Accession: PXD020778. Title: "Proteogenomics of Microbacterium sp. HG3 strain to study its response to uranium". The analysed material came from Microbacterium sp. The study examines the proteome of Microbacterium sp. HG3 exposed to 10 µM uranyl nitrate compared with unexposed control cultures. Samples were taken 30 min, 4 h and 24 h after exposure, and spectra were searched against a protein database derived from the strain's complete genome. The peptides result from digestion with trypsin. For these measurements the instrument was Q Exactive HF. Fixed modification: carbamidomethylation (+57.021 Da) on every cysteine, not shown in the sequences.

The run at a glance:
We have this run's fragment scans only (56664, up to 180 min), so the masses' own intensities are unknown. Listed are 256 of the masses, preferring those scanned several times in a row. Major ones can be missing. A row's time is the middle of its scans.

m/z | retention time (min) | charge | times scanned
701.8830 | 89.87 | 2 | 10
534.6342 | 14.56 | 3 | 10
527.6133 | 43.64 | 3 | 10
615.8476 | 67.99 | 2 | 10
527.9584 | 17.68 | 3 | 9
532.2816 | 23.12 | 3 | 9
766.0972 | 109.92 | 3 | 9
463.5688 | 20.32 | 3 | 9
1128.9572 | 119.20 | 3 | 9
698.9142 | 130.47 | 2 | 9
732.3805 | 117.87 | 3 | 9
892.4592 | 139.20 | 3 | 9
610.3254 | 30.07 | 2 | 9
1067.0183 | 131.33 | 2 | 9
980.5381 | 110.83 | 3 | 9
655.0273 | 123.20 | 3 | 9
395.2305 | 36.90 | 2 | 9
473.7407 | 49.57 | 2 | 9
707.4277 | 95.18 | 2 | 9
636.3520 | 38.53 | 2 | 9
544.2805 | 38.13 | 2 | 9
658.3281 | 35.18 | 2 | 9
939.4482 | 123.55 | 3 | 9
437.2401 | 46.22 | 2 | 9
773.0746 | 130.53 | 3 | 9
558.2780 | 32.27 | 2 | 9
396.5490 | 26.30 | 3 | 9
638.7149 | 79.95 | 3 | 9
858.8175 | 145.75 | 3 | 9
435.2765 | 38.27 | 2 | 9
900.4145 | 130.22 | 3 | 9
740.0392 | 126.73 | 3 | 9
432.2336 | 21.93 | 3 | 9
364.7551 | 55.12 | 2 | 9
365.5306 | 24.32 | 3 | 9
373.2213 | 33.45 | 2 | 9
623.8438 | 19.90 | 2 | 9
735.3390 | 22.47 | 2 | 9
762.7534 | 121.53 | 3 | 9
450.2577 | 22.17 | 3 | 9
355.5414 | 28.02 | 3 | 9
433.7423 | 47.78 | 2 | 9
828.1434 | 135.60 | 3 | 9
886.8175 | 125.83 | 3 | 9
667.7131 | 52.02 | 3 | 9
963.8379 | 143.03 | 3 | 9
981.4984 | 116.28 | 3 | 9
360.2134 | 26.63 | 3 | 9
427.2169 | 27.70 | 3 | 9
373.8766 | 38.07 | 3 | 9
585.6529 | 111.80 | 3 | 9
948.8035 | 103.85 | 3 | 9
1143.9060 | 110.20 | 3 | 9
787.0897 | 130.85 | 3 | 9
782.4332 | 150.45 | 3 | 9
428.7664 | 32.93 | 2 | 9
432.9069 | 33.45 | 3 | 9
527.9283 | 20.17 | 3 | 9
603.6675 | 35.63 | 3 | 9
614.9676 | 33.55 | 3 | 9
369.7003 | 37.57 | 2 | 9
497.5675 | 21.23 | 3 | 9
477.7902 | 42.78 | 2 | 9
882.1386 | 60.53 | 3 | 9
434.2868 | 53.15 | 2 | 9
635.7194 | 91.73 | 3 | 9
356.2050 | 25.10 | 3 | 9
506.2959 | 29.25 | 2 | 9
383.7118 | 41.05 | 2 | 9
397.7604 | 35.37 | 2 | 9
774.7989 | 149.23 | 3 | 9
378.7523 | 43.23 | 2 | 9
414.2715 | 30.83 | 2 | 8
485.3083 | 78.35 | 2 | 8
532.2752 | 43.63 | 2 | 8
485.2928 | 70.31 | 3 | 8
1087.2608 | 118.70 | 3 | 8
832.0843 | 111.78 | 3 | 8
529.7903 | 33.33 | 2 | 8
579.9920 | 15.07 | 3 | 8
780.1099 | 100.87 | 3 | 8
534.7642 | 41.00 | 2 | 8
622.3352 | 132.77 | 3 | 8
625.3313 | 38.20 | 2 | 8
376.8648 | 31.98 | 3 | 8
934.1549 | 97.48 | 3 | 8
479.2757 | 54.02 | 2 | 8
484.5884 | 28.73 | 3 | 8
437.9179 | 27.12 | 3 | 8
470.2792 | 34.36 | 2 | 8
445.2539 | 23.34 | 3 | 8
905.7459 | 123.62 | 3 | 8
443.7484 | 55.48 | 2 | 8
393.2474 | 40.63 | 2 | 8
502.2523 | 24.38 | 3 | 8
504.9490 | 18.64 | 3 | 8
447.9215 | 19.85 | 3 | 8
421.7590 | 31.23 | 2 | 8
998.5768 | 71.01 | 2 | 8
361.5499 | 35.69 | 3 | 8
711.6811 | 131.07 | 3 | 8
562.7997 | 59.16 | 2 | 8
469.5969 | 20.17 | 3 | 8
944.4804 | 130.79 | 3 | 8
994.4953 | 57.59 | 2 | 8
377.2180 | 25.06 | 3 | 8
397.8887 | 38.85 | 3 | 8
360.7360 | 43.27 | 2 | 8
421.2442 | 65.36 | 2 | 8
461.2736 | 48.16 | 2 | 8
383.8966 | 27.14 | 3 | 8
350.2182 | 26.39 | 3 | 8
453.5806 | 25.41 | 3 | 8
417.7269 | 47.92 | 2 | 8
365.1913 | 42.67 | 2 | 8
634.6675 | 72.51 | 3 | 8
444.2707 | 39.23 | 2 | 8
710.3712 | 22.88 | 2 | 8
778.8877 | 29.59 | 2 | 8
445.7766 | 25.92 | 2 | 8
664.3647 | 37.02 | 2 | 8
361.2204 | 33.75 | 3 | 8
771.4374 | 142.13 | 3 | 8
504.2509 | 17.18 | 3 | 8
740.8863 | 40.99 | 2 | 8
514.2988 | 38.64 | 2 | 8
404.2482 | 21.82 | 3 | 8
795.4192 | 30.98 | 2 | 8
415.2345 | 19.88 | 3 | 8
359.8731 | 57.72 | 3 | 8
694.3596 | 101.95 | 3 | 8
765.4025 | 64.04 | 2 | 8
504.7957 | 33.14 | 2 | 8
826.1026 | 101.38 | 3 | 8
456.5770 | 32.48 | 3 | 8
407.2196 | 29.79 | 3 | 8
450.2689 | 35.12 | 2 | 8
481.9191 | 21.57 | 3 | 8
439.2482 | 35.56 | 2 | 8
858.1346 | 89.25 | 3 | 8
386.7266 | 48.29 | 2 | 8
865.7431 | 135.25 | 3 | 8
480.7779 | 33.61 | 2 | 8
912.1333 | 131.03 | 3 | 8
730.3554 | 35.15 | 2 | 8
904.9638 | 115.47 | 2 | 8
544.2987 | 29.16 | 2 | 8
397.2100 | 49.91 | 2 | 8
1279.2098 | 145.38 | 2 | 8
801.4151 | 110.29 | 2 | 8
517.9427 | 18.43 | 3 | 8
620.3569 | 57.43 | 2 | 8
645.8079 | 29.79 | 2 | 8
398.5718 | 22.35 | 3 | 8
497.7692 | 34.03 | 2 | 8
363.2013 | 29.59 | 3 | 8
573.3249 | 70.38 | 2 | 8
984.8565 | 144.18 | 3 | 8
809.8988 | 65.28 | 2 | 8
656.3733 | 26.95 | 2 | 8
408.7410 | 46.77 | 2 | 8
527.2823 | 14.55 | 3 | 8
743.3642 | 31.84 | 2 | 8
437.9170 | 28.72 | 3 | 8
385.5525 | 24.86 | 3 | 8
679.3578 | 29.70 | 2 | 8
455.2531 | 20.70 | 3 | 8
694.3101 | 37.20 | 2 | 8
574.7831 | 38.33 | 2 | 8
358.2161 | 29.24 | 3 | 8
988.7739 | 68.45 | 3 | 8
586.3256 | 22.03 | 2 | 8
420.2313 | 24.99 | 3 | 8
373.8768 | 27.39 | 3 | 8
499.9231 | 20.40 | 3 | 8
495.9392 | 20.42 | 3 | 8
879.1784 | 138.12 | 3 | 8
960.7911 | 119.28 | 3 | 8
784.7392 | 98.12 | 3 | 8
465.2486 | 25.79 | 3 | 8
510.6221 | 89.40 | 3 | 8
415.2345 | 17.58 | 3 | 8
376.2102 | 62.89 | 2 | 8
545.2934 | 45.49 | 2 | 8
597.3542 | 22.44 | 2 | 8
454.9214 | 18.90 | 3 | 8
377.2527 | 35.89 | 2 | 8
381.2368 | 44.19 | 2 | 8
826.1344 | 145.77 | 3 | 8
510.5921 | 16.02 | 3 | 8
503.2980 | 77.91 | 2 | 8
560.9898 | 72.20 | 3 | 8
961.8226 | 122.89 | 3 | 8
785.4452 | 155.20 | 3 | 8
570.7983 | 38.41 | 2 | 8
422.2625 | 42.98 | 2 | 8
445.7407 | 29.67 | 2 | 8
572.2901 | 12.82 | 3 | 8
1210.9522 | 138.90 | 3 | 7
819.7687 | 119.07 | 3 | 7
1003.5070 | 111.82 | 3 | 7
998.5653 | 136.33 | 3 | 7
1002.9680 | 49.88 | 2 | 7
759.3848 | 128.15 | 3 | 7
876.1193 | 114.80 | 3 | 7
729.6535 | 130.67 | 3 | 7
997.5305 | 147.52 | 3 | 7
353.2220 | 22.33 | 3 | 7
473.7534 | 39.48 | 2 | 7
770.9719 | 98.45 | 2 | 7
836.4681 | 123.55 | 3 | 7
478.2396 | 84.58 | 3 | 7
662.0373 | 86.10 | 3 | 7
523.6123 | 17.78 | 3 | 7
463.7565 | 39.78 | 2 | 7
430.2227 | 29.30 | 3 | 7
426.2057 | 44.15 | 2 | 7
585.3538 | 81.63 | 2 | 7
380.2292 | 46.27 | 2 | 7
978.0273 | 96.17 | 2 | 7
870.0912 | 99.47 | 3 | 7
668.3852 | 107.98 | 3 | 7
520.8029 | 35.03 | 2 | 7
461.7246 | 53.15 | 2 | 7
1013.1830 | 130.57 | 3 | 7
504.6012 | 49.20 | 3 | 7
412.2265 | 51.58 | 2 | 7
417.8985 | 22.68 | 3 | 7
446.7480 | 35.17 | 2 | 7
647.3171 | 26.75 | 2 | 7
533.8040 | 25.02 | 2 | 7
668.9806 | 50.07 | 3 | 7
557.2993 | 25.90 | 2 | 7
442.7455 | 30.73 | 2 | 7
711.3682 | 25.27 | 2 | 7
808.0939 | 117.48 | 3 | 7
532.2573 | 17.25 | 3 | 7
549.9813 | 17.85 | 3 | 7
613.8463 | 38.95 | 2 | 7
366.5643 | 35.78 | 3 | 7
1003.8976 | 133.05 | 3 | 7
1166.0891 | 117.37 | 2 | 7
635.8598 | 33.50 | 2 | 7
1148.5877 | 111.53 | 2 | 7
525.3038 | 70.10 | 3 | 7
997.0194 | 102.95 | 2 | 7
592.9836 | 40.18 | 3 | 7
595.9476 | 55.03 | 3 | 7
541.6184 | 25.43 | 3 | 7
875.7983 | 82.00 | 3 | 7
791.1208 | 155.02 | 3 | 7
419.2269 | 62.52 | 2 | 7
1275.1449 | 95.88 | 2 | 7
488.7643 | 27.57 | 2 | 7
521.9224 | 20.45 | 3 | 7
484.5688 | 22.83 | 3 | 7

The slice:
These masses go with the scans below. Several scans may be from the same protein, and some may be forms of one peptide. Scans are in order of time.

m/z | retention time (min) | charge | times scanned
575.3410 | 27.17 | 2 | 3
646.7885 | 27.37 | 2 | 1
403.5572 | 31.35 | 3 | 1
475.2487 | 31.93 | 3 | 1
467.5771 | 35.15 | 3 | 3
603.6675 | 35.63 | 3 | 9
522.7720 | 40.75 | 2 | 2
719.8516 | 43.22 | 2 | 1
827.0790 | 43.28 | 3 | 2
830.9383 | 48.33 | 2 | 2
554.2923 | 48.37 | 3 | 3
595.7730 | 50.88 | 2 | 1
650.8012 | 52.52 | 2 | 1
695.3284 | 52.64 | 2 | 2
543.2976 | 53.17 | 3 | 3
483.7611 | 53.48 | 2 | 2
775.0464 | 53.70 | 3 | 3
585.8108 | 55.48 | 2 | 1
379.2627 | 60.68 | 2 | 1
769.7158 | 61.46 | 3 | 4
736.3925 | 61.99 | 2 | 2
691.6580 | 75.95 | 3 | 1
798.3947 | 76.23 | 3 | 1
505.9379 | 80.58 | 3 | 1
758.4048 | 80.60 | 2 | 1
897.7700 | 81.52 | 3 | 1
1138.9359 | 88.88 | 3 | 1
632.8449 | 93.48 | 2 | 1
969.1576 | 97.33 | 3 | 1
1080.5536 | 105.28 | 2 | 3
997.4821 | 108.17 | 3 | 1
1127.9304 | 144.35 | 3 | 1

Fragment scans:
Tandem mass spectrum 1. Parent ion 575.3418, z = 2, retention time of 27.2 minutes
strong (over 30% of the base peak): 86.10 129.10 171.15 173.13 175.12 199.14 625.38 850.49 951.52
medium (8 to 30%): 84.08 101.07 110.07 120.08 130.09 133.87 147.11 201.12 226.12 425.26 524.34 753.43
Best match: VVTPQTVLHR [0.99]
Explained peaks: a2 (171.15), b2 (199.14), y7 (850.49), y1 (175.12), imm L/I (86.10), y5 (625.38), internal VT-CO (173.13), y8 (951.52), internal PQ (226.12), internal VT (201.12), y3 (425.26), y4 (524.34), y6 (753.43), imm Q (101.07), imm H (110.07)

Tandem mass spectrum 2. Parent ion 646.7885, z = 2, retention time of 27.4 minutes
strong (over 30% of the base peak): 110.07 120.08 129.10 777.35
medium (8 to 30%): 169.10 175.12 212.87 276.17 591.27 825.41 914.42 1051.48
Best match: GSSFHWGEETR [0.99]
Explained peaks: imm H (110.07), y6 (777.35), imm F (120.08), y5 (591.27), y2 (276.17), y1 (175.12), y7 (914.42)

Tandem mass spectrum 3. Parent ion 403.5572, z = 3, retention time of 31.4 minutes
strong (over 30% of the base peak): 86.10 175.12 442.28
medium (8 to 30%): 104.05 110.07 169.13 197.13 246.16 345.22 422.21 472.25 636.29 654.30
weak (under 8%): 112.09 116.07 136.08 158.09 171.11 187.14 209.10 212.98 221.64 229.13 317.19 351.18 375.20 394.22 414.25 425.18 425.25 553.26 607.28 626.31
Best match: GGVHAMTLPVAR [0.90]; else GGVHAMTIPVAR [0.10]
Protein: SDR family NAD(P)-dependent oxidoreductase (NMQ05_16210, A0ACD4B5D3, Microbacterium maritypicum)
Explained peaks (first sequence): imm L/I (86.10), y4 (442.28), y1 (175.12), y3 (345.22), y2 (246.16), imm H (110.07), internal PV-CO (169.13), b7-H2O (636.29), b7 (654.30), b5 (422.21), imm M (104.05), internal PV (197.13), y1-NH3 (158.09), y2-NH3 (229.13), imm R-NH3 (112.09), y4-NH3 (425.25), internal HA (209.10), b4 (351.18), b6 (553.26), a5 (394.22), a7 (626.31), internal VA (171.11), y4 2+ (221.64)

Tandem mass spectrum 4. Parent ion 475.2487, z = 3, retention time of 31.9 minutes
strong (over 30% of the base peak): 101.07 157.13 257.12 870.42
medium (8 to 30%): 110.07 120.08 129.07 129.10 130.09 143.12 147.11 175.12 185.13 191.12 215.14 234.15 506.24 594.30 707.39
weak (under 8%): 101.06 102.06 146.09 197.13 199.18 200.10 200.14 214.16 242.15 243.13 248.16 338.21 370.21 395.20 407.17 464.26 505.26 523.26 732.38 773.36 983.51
Best match: AIGAQLPGHDVSMK [0.99]
Explained peaks: a2 (157.13), imm Q (101.07), y8 (870.42), internal GAQ (257.12), internal GA (129.07), y1-H2O (129.10), imm H (110.07), y1 (147.11), b2 (185.13), y1-NH3 (130.09), internal AQ (200.10), internal PGHD (407.17), y4 (464.26), b3 (242.15), a3 (214.16), y7 (773.36), y9 (983.51)

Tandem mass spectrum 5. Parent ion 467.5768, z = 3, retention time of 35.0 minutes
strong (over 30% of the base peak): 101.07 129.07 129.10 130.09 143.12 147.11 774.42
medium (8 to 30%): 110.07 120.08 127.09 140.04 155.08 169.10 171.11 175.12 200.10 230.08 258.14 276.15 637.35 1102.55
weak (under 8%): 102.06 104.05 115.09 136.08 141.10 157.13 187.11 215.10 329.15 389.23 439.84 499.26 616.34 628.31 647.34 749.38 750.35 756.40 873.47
Best match: AGAVDNVHTFIEK [0.99]
Explained peaks: b2 (129.07), a2 (101.07), internal AV-CO (143.12), y1-H2O (129.10), y1 (147.11), y1-NH3 (130.09), y6 (774.42), y2-H2O (258.14), imm F (120.08), imm H (110.07), internal DN (230.08), b3 (200.10), y5 (637.35), y2 (276.15), internal AV (171.11), y9 (1102.55), internal VD (215.10), imm E (102.06), internal VD-CO (187.11), y7 (873.47), internal VDN (329.15), y3 (389.23), y6-H2O (756.40)

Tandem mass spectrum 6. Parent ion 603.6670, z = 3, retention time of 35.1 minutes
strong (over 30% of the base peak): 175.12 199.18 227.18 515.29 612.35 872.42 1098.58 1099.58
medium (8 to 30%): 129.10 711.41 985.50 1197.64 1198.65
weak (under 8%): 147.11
Best match: ILIGDRDVTDVPPKDR [0.90]
Protein: Sn-glycerol-3-phosphate ABC transporter ATP-binding protein UgpC (ugpC, A0ACD4B422, Microbacterium maritypicum)
Explained peaks: a2 (199.18), y1 (175.12), b2 (227.18), b10 iso1 (1099.58), y5 (612.35), b10 (1098.58), y4 (515.29), y6 (711.41), b11 (1197.64)

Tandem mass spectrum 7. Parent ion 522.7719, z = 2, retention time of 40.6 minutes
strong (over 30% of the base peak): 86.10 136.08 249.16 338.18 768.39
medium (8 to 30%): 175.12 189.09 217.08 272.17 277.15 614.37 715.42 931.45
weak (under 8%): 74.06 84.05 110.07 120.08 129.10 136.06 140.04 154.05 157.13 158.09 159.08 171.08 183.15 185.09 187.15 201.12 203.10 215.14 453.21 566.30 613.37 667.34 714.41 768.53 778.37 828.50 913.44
Best match: IYTTLDYR [0.99]
Protein: Transglycosylase domain-containing protein (PWF71_13060, A0AAJ5V9S9, Microbacterium maritypicum)
Explained peaks: imm L/I (86.10), imm Y (136.08), y2 (338.18), a2 (249.16), y6 (768.39), y1 (175.12), y7 (931.45), b2 (277.15), y5 (667.34), internal TL (215.14), y3 (453.21), y4 (566.30), y7-H2O (913.44), internal TL-CO (187.15), internal TT (203.10), internal TT-H2O (185.09), y1-NH3 (158.09), imm T (74.06)

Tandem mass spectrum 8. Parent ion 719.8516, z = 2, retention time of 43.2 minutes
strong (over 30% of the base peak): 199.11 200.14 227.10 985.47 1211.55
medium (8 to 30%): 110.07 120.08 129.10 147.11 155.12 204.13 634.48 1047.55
Best match: NLPEPVHFDADGK [0.90]
Explained peaks: a2 (200.14), y9 (985.47), y11 (1211.55), internal PE-CO (199.11), internal PE (227.10), y1 (147.11), y1-H2O (129.10), y2 (204.13), imm H (110.07), imm F (120.08)

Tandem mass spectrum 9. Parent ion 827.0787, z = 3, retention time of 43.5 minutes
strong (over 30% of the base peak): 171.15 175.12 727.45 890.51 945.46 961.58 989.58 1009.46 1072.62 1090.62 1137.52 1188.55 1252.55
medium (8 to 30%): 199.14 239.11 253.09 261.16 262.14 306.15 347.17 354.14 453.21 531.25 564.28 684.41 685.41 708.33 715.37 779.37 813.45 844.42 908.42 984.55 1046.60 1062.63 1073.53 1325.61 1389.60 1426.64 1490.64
Best match: RLGVTTVYVTHDQTEALTM[Oxidation]GDR [0.99]
Protein: Sn-glycerol-3-phosphate ABC transporter ATP-binding protein UgpC (ugpC, A0ACD4B422, Microbacterium maritypicum)
Explained peaks: b10 (1090.62), y1 (175.12), b8 (890.51), y11-CH4SO (1188.55), b9 (989.58), b7 (727.45), y11 (1252.55), y9 (1009.46), a9 (961.58), y10 (1137.52), y9-CH4SO (945.46), b10-H2O (1072.62), y12-CH4SO (1325.61), y8 (908.42), y12 (1389.60), y13 (1490.64), y7-CH4SO (715.37), internal TH (239.11), y7 (779.37), internal HD (253.09), internal THD (354.14), a10 (1062.63), y8-CH4SO (844.42), y6 (708.33), internal VTHD (453.21), y3 (347.17)

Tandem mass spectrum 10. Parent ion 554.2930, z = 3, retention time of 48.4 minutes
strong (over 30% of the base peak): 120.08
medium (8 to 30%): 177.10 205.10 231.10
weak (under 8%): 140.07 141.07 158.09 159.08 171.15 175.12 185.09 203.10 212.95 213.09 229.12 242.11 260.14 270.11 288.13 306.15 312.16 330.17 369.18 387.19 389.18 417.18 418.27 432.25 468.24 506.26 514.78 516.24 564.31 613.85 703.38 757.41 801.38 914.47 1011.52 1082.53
Best match: FGTEVVPLDRDTVGR [0.99]
Protein: Sn-glycerol-3-phosphate ABC transporter ATP-binding protein UgpC (ugpC, A0ACD4B422, Microbacterium maritypicum)
Explained peaks: imm F (120.08), b2 (205.10), internal TE (231.10), a2 (177.10), y4 (432.25), y1 (175.12), y9-NH3 (1011.52), internal TE-H2O (213.09), internal TE-CO (203.10), b3 (306.15), b4-H2O (417.18), y11 2+ (613.85), b3-H2O (288.13), internal TEV-H2O (312.16), internal TEV (330.17), internal EV (229.12), y10 2+ (564.31), internal GT (159.08), internal GT-H2O (141.07), y9 2+ (514.78), b5-H2O (516.24), internal GTEV (387.19), y9-NH3 2+ (506.26), y1-NH3 (158.09), y7-NH3 (801.38), y6 (703.38), y8-NH3 (914.47), y14 2+ (757.41)

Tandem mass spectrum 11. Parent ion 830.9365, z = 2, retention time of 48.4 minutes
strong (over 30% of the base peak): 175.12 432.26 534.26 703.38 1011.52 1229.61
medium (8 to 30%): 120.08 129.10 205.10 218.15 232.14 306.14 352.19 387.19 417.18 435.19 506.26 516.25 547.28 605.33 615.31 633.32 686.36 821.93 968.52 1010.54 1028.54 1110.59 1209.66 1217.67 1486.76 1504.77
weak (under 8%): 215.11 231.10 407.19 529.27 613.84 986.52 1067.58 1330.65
The same neutral mass as scan 10, at another charge and at about the same time. Recurring here: that scan's b2, b3, y1, y4, y6 and y11 2+.
Best match: FGTEVVPLDRDTVGR [0.99]
Protein: Sn-glycerol-3-phosphate ABC transporter ATP-binding protein UgpC (ugpC, A0ACD4B422, Microbacterium maritypicum)
Explained peaks: y9-NH3 (1011.52), y4 (432.26), b11 (1229.61), y6 (703.38), y1 (175.12), b5 (534.26), y10-NH3 (1110.59), b4 (435.19), y9 (1028.54), b5-H2O (516.25), b6 (633.32), b14 (1486.76), b4-H2O (417.18), y9-NH3 2+ (506.26), y5 (547.28), b11 2+ (615.31), imm F (120.08), internal GTEV (387.19), p-H2O 2+ (821.93), y11-NH3 2+ (605.33), y6-NH3 (686.36), b3 (306.14), b2 (205.10), y9-H2O (1010.54), y11-NH3 (1209.66), y2 (232.14), a4 (407.19), y5-H2O (529.27), y2-NH3 (215.11), internal TE (231.10), y11 2+ (613.84), b12 (1330.65)

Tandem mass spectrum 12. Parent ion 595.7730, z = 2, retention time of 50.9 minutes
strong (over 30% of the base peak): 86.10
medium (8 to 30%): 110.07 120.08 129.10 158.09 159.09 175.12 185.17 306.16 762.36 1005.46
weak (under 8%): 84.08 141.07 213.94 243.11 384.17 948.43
Best match: ANGWNLNDMR [0.99]
Protein: Transglycosylase domain-containing protein (PWF71_13060, A0AAJ5V9S9, Microbacterium maritypicum)
Explained peaks: imm L/I (86.10), y1 (175.12), imm W (159.09), y2 (306.16), y6 (762.36), y8 (1005.46), a2 (158.09), b3 (243.11), y7 (948.43)

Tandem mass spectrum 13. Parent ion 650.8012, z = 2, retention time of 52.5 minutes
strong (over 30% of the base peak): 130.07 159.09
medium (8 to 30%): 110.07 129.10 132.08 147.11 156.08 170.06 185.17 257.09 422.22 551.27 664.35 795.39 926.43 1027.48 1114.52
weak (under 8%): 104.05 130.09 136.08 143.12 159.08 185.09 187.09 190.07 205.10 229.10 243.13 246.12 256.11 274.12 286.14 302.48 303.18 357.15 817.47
Best match: WSTMMIESSTK [0.99]
Protein: Transglycosylase domain-containing protein (PWF71_13060, A0AAJ5V9S9, Microbacterium maritypicum)
Explained peaks: imm W (159.09), y7 (795.39), y9 (1027.48), y1-H2O (129.10), y10 (1114.52), y4 (422.22), y6 (664.35), y5 (551.27), y1 (147.11), y8 (926.43), y1-NH3 (130.09), b3-H2O (357.15), a2 (246.12), imm M (104.05), b2-H2O (256.11), b2 (274.12), internal IE (243.13)

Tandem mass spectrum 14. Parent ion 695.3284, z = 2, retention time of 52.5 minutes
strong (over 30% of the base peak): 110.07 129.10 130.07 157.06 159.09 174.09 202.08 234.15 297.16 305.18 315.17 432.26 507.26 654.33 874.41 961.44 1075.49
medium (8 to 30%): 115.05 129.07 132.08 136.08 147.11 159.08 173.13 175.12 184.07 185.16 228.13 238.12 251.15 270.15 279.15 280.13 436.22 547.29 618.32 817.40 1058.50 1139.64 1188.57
Best match: NSLNSGYFAMASK [0.99]
Protein: Transglycosylase domain-containing protein (PWF71_13060, A0AAJ5V9S9, Microbacterium maritypicum)
Explained peaks: b2 (202.08), y10 (1075.49), a2 (174.09), y9 (961.44), b3 (315.17), y3 (305.18), y8 (874.41), y1-H2O (129.10), y6 (654.33), b3-H2O (297.16), y2 (234.15), y5 (507.26), y4 (436.22), b2-H2O (184.07), y11 (1188.57), internal LN (228.13), imm Y (136.08), y7 (817.40), y1 (147.11), internal AS (159.08)

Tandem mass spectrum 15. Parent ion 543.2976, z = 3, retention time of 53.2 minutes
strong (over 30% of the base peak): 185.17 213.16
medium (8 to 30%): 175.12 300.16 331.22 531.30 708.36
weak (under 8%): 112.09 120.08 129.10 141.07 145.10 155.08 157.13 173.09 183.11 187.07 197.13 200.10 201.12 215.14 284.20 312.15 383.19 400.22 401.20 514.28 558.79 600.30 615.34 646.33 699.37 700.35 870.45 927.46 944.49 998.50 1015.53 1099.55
Best match: VLADLTAGAVADAERR [0.99]
Protein: indole-3-glycerol-phosphate synthase (trpC1, A0A4Y4B577, Microbacterium maritypicum)
Explained peaks: a2 (185.17), b2 (213.16), y1 (175.12), y2 (331.22), y4 (531.30), internal LAD (300.16), y14 2+ (708.36), y6-NH3 (700.35), y9-NH3 (927.46), y12 2+ (615.34), b3 (284.20), internal LT-H2O (197.13), internal AD (187.07), y10-NH3 (998.50), internal LT (215.14), y5 (646.33), internal ADLT (401.20), y4-NH3 (514.28), y9 (944.49), y10 (1015.53), y8-NH3 (870.45), internal TA-H2O (155.08), y11-NH3 (1099.55), internal TA (173.09), y11 2+ (558.79), imm R-NH3 (112.09), internal AGA (200.10), internal TA-CO (145.10)

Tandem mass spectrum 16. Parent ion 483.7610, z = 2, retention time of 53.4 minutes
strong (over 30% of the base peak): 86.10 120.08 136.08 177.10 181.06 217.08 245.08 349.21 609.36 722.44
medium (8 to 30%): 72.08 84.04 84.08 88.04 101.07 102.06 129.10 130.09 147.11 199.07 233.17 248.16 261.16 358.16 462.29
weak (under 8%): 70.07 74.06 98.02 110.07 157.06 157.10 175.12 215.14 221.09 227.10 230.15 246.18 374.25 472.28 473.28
Best match: DELFITTK [0.99]
Protein: 2,5-diketo-D-gluconic acid reductase (NS220_06670, A0A147EYE1, Microbacterium testaceum)
Explained peaks: a2 (217.08), imm L/I (86.10), b2 (245.08), imm F (120.08), y3 (349.21), y5 (609.36), y6 (722.44), y1-H2O (129.10), y2 (248.16), internal LF (261.16), y1 (147.11), y4 (462.29), internal LF-CO (233.17), a1 (88.04), imm E-H2O (84.04), y1-NH3 (130.09), imm E (102.06), imm K-NH3 (84.08), b3 (358.16), internal IT (215.14), y2-H2O (230.15), imm T (74.06), internal LFI (374.25)

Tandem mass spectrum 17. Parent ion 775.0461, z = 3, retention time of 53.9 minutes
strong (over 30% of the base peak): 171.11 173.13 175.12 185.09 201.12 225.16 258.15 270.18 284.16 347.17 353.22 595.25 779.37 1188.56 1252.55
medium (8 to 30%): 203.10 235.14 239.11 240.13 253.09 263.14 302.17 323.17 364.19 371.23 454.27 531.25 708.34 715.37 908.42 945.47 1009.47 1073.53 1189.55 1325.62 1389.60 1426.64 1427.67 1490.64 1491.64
Compared with scan 9, the neutral mass is about 156.10 Da lighter. Shared peaks include that scan's y1, y3, y6, y7, y8, y9 and y11.
Best match: LGVTTVYVTHDQTEALTM[Oxidation]GDR [0.99]
Protein: Sn-glycerol-3-phosphate ABC transporter ATP-binding protein UgpC (ugpC, A0ACD4B422, Microbacterium maritypicum)
Explained peaks: b2 (171.11), y1 (175.12), internal VTT-H2O (284.16), internal VT (201.12), b3 (270.18), y11 (1252.55), internal GVT (258.15), b4-H2O (353.22), y5 (595.25), internal VT-CO (173.13), y3 (347.17), y7 (779.37), internal TT-H2O (185.09), y11-CH4SO (1188.56), y8 (908.42), y5-CH4SO (531.25), internal TH (239.11), internal VY (263.14), internal TVY (364.19), y6 (708.34), y12-CH4SO (1325.62), y10-CH4SO (1073.53), internal VY-CO (235.14), b5-H2O (454.27), b4 (371.23), y9 (1009.47), internal GVT-H2O (240.13), y9-CH4SO (945.47), internal VTT (302.17), internal HD (253.09), internal TT (203.10)

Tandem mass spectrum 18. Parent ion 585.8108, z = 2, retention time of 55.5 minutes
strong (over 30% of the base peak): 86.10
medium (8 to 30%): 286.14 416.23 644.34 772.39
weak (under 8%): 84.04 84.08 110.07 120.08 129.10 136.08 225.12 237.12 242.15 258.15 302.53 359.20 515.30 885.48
Best match: DGLLQQ[Deamidated]VGSPR [0.95]
Protein: Sn-glycerol-3-phosphate ABC transporter ATP-binding protein UgpC (ugpC, A0ACD4B422, Microbacterium maritypicum)
Explained peaks: imm L/I (86.10), b3 (286.14), y7 (772.39), y6 (644.34), y4 (416.23), y8 (885.48), a3 (258.15), y5 (515.30), y3 (359.20), imm Q-NH3 (84.04)

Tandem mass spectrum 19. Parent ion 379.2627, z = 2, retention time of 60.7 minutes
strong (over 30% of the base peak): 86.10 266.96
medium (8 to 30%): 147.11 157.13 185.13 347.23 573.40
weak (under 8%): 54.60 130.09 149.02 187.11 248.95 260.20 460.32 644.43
Best match: LAILSLK [0.90]; else LALLSIK [0.10]
Protein: Efflux RND transporter permease subunit (F6W70_11915, A0AAD3X0N3, Microbacterium maritypicum)
Explained peaks (first sequence): imm L/I (86.10), a2 (157.13), b2 (185.13), y3 (347.23), y1 (147.11), y5 (573.40), y6 (644.43), y4 (460.32), y2 (260.20), y1-NH3 (130.09)

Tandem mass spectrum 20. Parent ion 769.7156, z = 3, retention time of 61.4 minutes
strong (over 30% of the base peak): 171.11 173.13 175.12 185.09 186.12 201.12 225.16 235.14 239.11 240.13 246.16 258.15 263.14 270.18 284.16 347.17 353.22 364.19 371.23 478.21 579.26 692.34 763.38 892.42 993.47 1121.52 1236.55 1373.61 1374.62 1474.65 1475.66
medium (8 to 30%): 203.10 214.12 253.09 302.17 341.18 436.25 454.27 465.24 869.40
Against scan 17, the neutral mass is about 15.99 Da lighter. Recurring here: scan 17's b2, b3, b4, y1 and y3. Shifted by that mass: scan 17's y5 to 579.26, y6 to 692.34, y7 to 763.38, y8 to 892.42, y9 to 993.47.
Best match: LGVTTVYVTHDQTEALTMGDR [0.99]
Protein: Sn-glycerol-3-phosphate ABC transporter ATP-binding protein UgpC (ugpC, A0ACD4B422, Microbacterium maritypicum)
Explained peaks: b2 (171.11), y11 (1236.55), y1 (175.12), y13 iso1 (1475.66), y5 (579.26), internal VTT-H2O (284.16), y13 (1474.65), internal VT (201.12), y7 (763.38), b3 (270.18), y12 iso1 (1374.62), y10 (1121.52), internal VT-CO (173.13), y12 (1373.61), y9 (993.47), y4 (478.21), internal VY-CO (235.14), internal GVT (258.15), internal TT-H2O (185.09), y8 (892.42), internal GVT-H2O (240.13), b4-H2O (353.22), y3 (347.17), y6 (692.34), internal VY (263.14), internal TVY (364.19), b4 (371.23), internal TH (239.11), internal VTT (302.17), b5-H2O (454.27), internal HD (253.09), internal TT (203.10), internal TTVY (465.24)

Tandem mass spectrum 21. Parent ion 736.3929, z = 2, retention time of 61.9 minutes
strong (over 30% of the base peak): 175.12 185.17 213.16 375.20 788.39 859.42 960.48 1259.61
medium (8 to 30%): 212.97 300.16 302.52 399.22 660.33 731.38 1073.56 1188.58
Compared with scan 15, this peptide measures about 156.10 Da lighter. The peaks in common include that scan's b2 and y1. Moved by the same mass: scan 15's y4 to 375.20 (y3 here), y9 to 788.39 (y8 here), y10 to 859.42 (y9 here).
Best match: VLADLTAGAVADAER [0.99]
Protein: indole-3-glycerol-phosphate synthase (trpC1, A0A4Y4B577, Microbacterium maritypicum)
Explained peaks: y8 (788.39), y10 (960.48), a2 (185.17), y9 (859.42), b2 (213.16), y13 (1259.61), y1 (175.12), y3 (375.20), internal LAD (300.16), y12 (1188.58), b4 (399.22), y11 (1073.56), y7 (731.38), y6 (660.33)

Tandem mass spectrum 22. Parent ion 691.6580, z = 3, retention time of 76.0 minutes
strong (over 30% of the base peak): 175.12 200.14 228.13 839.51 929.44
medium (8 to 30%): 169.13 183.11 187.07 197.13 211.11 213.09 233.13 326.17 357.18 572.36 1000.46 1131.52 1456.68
Best match: NLEPYPDLMAPCWTTHK [0.90]
Explained peaks: a2 (200.14), y7 (929.44), b2 (228.13), b2-NH3 (211.11), b3 (357.18), internal PD (213.09), y8 (1000.46), y12 (1456.68), y9 (1131.52), internal PDL (326.17)

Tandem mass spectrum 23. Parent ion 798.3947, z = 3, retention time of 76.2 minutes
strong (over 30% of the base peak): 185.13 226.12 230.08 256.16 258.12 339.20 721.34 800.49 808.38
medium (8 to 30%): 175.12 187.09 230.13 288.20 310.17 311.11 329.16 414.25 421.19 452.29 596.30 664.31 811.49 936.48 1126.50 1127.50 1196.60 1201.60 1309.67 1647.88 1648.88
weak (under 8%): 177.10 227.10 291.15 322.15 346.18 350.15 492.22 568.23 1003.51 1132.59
Best match: unidentified

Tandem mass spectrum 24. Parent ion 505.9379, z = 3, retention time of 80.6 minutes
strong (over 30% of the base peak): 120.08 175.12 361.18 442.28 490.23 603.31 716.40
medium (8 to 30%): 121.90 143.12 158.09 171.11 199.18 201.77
Best match: TGTLADAAVLIEGER [0.90]
Explained peaks: y1 (175.12), y5 (603.31), y6 (716.40), y3 (361.18), y4 (490.23), y1-NH3 (158.09), internal AV-CO (143.12), internal AV (171.11)

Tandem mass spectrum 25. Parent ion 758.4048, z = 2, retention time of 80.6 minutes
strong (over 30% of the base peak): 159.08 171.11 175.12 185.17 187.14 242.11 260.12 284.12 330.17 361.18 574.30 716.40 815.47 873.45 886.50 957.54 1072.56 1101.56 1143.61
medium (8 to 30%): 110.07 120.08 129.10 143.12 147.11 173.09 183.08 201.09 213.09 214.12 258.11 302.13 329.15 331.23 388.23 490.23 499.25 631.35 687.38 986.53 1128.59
Same neutral mass as scan 24, in a different charge state and at about the same time. Shared peaks include scan 24's y1, y3, y4 and y6.
Best match: TGTLADAAVLIEGER [0.99]
Explained peaks: y10 (1072.56), y11 (1143.61), y8 (886.50), y9 (957.54), y1 (175.12), y6 (716.40), y7 (815.47), y3 (361.18), b3 (260.12), b3-H2O (242.11), b2 (159.08), internal AV (171.11), internal ADA (258.11), internal AV-CO (143.12), y4 (490.23), internal ADAA (329.15)

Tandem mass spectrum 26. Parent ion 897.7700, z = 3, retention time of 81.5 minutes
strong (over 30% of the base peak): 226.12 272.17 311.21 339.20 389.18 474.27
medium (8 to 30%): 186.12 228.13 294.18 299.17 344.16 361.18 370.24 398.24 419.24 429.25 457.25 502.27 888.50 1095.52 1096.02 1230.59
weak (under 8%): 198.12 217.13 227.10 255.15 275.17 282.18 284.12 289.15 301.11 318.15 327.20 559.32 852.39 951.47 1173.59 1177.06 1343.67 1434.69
Best match: GPALYPEGITTDESQEDRIAEMIR [0.60]
Explained peaks: b3 (226.12), a5 (474.27), a4 (311.21), b4 (339.20), y19 2+ iso1 (1096.02), b5 (502.27), y19 2+ (1095.52), y7 (888.50), y3 (419.24), a3 (198.12), y20 2+ (1177.06), internal PEG (284.12), internal PAL (282.18)

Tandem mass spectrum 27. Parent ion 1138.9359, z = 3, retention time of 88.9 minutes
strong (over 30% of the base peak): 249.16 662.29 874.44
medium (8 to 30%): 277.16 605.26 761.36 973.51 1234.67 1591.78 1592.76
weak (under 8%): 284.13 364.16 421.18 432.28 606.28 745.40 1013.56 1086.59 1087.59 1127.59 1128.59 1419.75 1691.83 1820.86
Best match: LYPGGTRPAVDKLNLEVGDGEFLVLVGPSGCGK [0.85]
Protein: Sn-glycerol-3-phosphate ABC transporter ATP-binding protein UgpC (ugpC, A0ACD4B422, Microbacterium maritypicum)
Explained peaks: y7 (662.29), a2 (249.16), y9 (874.44), y8 (761.36), y6 (605.26), y10 (973.51), y16 (1591.78), b2 (277.16), y11 iso1 (1087.59), y4 (421.18), y11 (1086.59), y14 (1419.75), b11 iso1 (1128.59), b11 (1127.59), y3 (364.16), b7 (745.40)

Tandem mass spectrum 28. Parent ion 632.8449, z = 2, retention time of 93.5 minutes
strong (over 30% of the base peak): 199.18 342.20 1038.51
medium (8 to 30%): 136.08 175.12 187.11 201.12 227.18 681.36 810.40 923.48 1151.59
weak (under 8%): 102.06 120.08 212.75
Best match: LLDLEEYLTR [0.99]
Protein: a variant or close relative of Sn-glycerol-3-phosphate ABC transporter ATP-binding protein UgpC (ugpC, A0ACD4B422, Microbacterium maritypicum)
Explained peaks: y8 (1038.51), a2 (199.18), b3 (342.20), y6 (810.40), b2 (227.18), y1 (175.12), y7 (923.48), y5 (681.36), imm Y (136.08), y9 (1151.59), imm E (102.06)

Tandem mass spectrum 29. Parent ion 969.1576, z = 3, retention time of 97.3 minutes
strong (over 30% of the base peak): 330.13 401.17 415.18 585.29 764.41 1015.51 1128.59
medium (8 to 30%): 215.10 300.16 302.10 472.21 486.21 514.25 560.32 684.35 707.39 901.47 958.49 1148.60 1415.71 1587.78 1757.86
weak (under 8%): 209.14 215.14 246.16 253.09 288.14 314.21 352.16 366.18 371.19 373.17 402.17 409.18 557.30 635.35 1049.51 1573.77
Best match: VDDALAVIDHVGLGDTWIGGHGFGGTVAR [0.99]
Explained peaks: y11 (1015.51), y8 (764.41), b4 (401.17), b6 (585.29), b3 (330.13), internal DDAL (415.18), y12 (1128.59), internal DDA (302.10), y6 (560.32), y18 (1757.86), b5 (514.25), y9 (901.47), b11 (1148.60), b7 (684.35), y7 (707.39), y16 (1587.78), y10 (958.49), internal DAL (300.16), b2 (215.10), y14 (1415.71), y2 (246.16), internal DH (253.09), internal DALA (371.19), b10 (1049.51), internal DHV (352.16), b16-H2O (1573.77), a6 (557.30), internal DHVG (409.18), internal IDH (366.18), a4 (373.17), internal TW (288.14)

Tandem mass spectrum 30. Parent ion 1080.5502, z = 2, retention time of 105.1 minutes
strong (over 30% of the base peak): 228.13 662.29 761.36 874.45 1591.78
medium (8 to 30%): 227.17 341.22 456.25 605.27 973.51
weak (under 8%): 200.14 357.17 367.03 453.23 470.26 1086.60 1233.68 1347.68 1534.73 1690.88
Against scan 27, this peptide measures about 1254.70 Da lighter. The peaks in common include that scan's y6, y7, y8, y9, y10, y11 and y16.
Best match: LNLEVGDGEFLVLVGPSGCGK [0.98]
Protein: Sn-glycerol-3-phosphate ABC transporter ATP-binding protein UgpC (ugpC, A0ACD4B422, Microbacterium maritypicum)
Explained peaks: y7 (662.29), b2 (228.13), y9 (874.45), y8 (761.36), y16 (1591.78), y6 (605.27), y10 (973.51), b3 (341.22), internal NLEV (456.25), y11 (1086.60), a2 (200.14), internal NLE (357.17), y12 (1233.68), b4 (470.26), b4-NH3 (453.23)

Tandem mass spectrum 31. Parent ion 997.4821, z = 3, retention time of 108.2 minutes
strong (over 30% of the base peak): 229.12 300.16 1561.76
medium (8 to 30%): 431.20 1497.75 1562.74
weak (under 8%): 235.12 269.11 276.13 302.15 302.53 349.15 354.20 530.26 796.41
Best match: DIAMVFQNYALYPHMTVAENM[Oxidation]GFALK [0.45]; else DIAMVFQNYALYPHM[Oxidation]TVAENMGFALK [0.15]
Protein: Sn-glycerol-3-phosphate ABC transporter ATP-binding protein UgpC (ugpC, A0ACD4B422, Microbacterium maritypicum), if the peptide is right
Explained peaks (first sequence): b3 (300.16), b2 (229.12), y14 (1561.76), y14-CH4SO (1497.75), b4 (431.20), internal FQ (276.13), internal NYA (349.15), internal AMV (302.15), y7 (796.41), internal PH (235.12), internal HM (269.11), b5 (530.26)

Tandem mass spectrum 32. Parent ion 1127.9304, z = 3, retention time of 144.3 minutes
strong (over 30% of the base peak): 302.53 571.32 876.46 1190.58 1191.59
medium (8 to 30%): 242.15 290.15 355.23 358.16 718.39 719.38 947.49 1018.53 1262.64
Best match: AVALLGYTHAALLDEIVDALAAGDAASAFPAIDR [0.90]
Explained peaks: y5 (571.32), y8 (876.46), y12 (1190.58), y6 (718.39), y2 (290.15), y10 (1018.53), y9 (947.49), b4 (355.23), b3 (242.15), internal LDE (358.16)

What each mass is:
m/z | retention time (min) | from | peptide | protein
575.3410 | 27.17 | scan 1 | VVTPQTVLHR | -
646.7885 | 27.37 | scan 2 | GSSFHWGEETR | -
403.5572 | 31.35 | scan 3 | GGVHAMTLPVAR | SDR family NAD(P)-dependent oxidoreductase (A0ACD4B5D3)
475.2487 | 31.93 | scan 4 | AIGAQLPGHDVSMK | -
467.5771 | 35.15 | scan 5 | AGAVDNVHTFIEK | -
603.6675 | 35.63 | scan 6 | ILIGDRDVTDVPPKDR | ugpC
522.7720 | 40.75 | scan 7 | IYTTLDYR | Transglycosylase domain-containing protein (A0AAJ5V9S9)
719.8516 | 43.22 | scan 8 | NLPEPVHFDADGK | -
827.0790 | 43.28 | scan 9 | RLGVTTVYVTHDQTEALTM[Oxidation]GDR | ugpC
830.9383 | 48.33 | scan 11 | FGTEVVPLDRDTVGR | ugpC
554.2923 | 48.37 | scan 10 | FGTEVVPLDRDTVGR | ugpC
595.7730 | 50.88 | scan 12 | ANGWNLNDMR | Transglycosylase domain-containing protein (A0AAJ5V9S9)
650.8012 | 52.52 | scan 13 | WSTMMIESSTK | Transglycosylase domain-containing protein (A0AAJ5V9S9)
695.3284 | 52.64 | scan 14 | NSLNSGYFAMASK | Transglycosylase domain-containing protein (A0AAJ5V9S9)
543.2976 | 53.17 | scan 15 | VLADLTAGAVADAERR | trpC1
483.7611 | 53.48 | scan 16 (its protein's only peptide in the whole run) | DELFITTK | 2,5-diketo-D-gluconic acid reductase (A0A147EYE1) (rests on one peptide)
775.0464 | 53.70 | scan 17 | LGVTTVYVTHDQTEALTM[Oxidation]GDR | ugpC
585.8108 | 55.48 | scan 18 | DGLLQQ[Deamidated]VGSPR | ugpC
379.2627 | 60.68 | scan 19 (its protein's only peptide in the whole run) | LAILSLK | Efflux RND transporter permease subunit (A0AAD3X0N3) (rests on one peptide)
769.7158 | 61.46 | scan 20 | LGVTTVYVTHDQTEALTMGDR | ugpC
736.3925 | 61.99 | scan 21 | VLADLTAGAVADAER | trpC1
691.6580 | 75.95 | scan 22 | NLEPYPDLMAPCWTTHK | -
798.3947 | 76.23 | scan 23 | unlabelled | -
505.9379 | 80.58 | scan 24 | TGTLADAAVLIEGER | -
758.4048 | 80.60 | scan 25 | TGTLADAAVLIEGER | -
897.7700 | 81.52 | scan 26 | GPALYPEGITTDESQEDRIAEMIR (uncertain) | -
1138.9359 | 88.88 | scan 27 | LYPGGTRPAVDKLNLEVGDGEFLVLVGPSGCGK | ugpC
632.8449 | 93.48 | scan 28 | LLDLEEYLTR | a variant or close relative of ugpC
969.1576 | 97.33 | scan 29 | VDDALAVIDHVGLGDTWIGGHGFGGTVAR | -
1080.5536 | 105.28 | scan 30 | LNLEVGDGEFLVLVGPSGCGK | ugpC
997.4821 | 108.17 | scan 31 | DIAMVFQNYALYPHMTVAENM[Oxidation]GFALK (only a guess) | ugpC, if the peptide is right
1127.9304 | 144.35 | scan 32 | AVALLGYTHAALLDEIVDALAAGDAASAFPAIDR | -

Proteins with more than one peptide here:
- Scans 6, 9, 10, 11, 17, 18, 20, 27, 28 and 30: 8 peptides of Sn-glycerol-3-phosphate ABC transporter ATP-binding protein UgpC (ugpC, A0ACD4B422, Microbacterium maritypicum) or of its close relatives. Scan 31 may belong here too.
- Scans 7, 12, 13 and 14: 4 peptides of Transglycosylase domain-containing protein (PWF71_13060, A0AAJ5V9S9, Microbacterium maritypicum). These scans cover residues 369-376, 516-528, 656-666 and 687-696 of its 854 residues.
- Scans 15 and 21: 2 peptides of indole-3-glycerol-phosphate synthase (trpC1, A0A4Y4B577, Microbacterium maritypicum). These scans cover residues 2-17 of its 257 residues.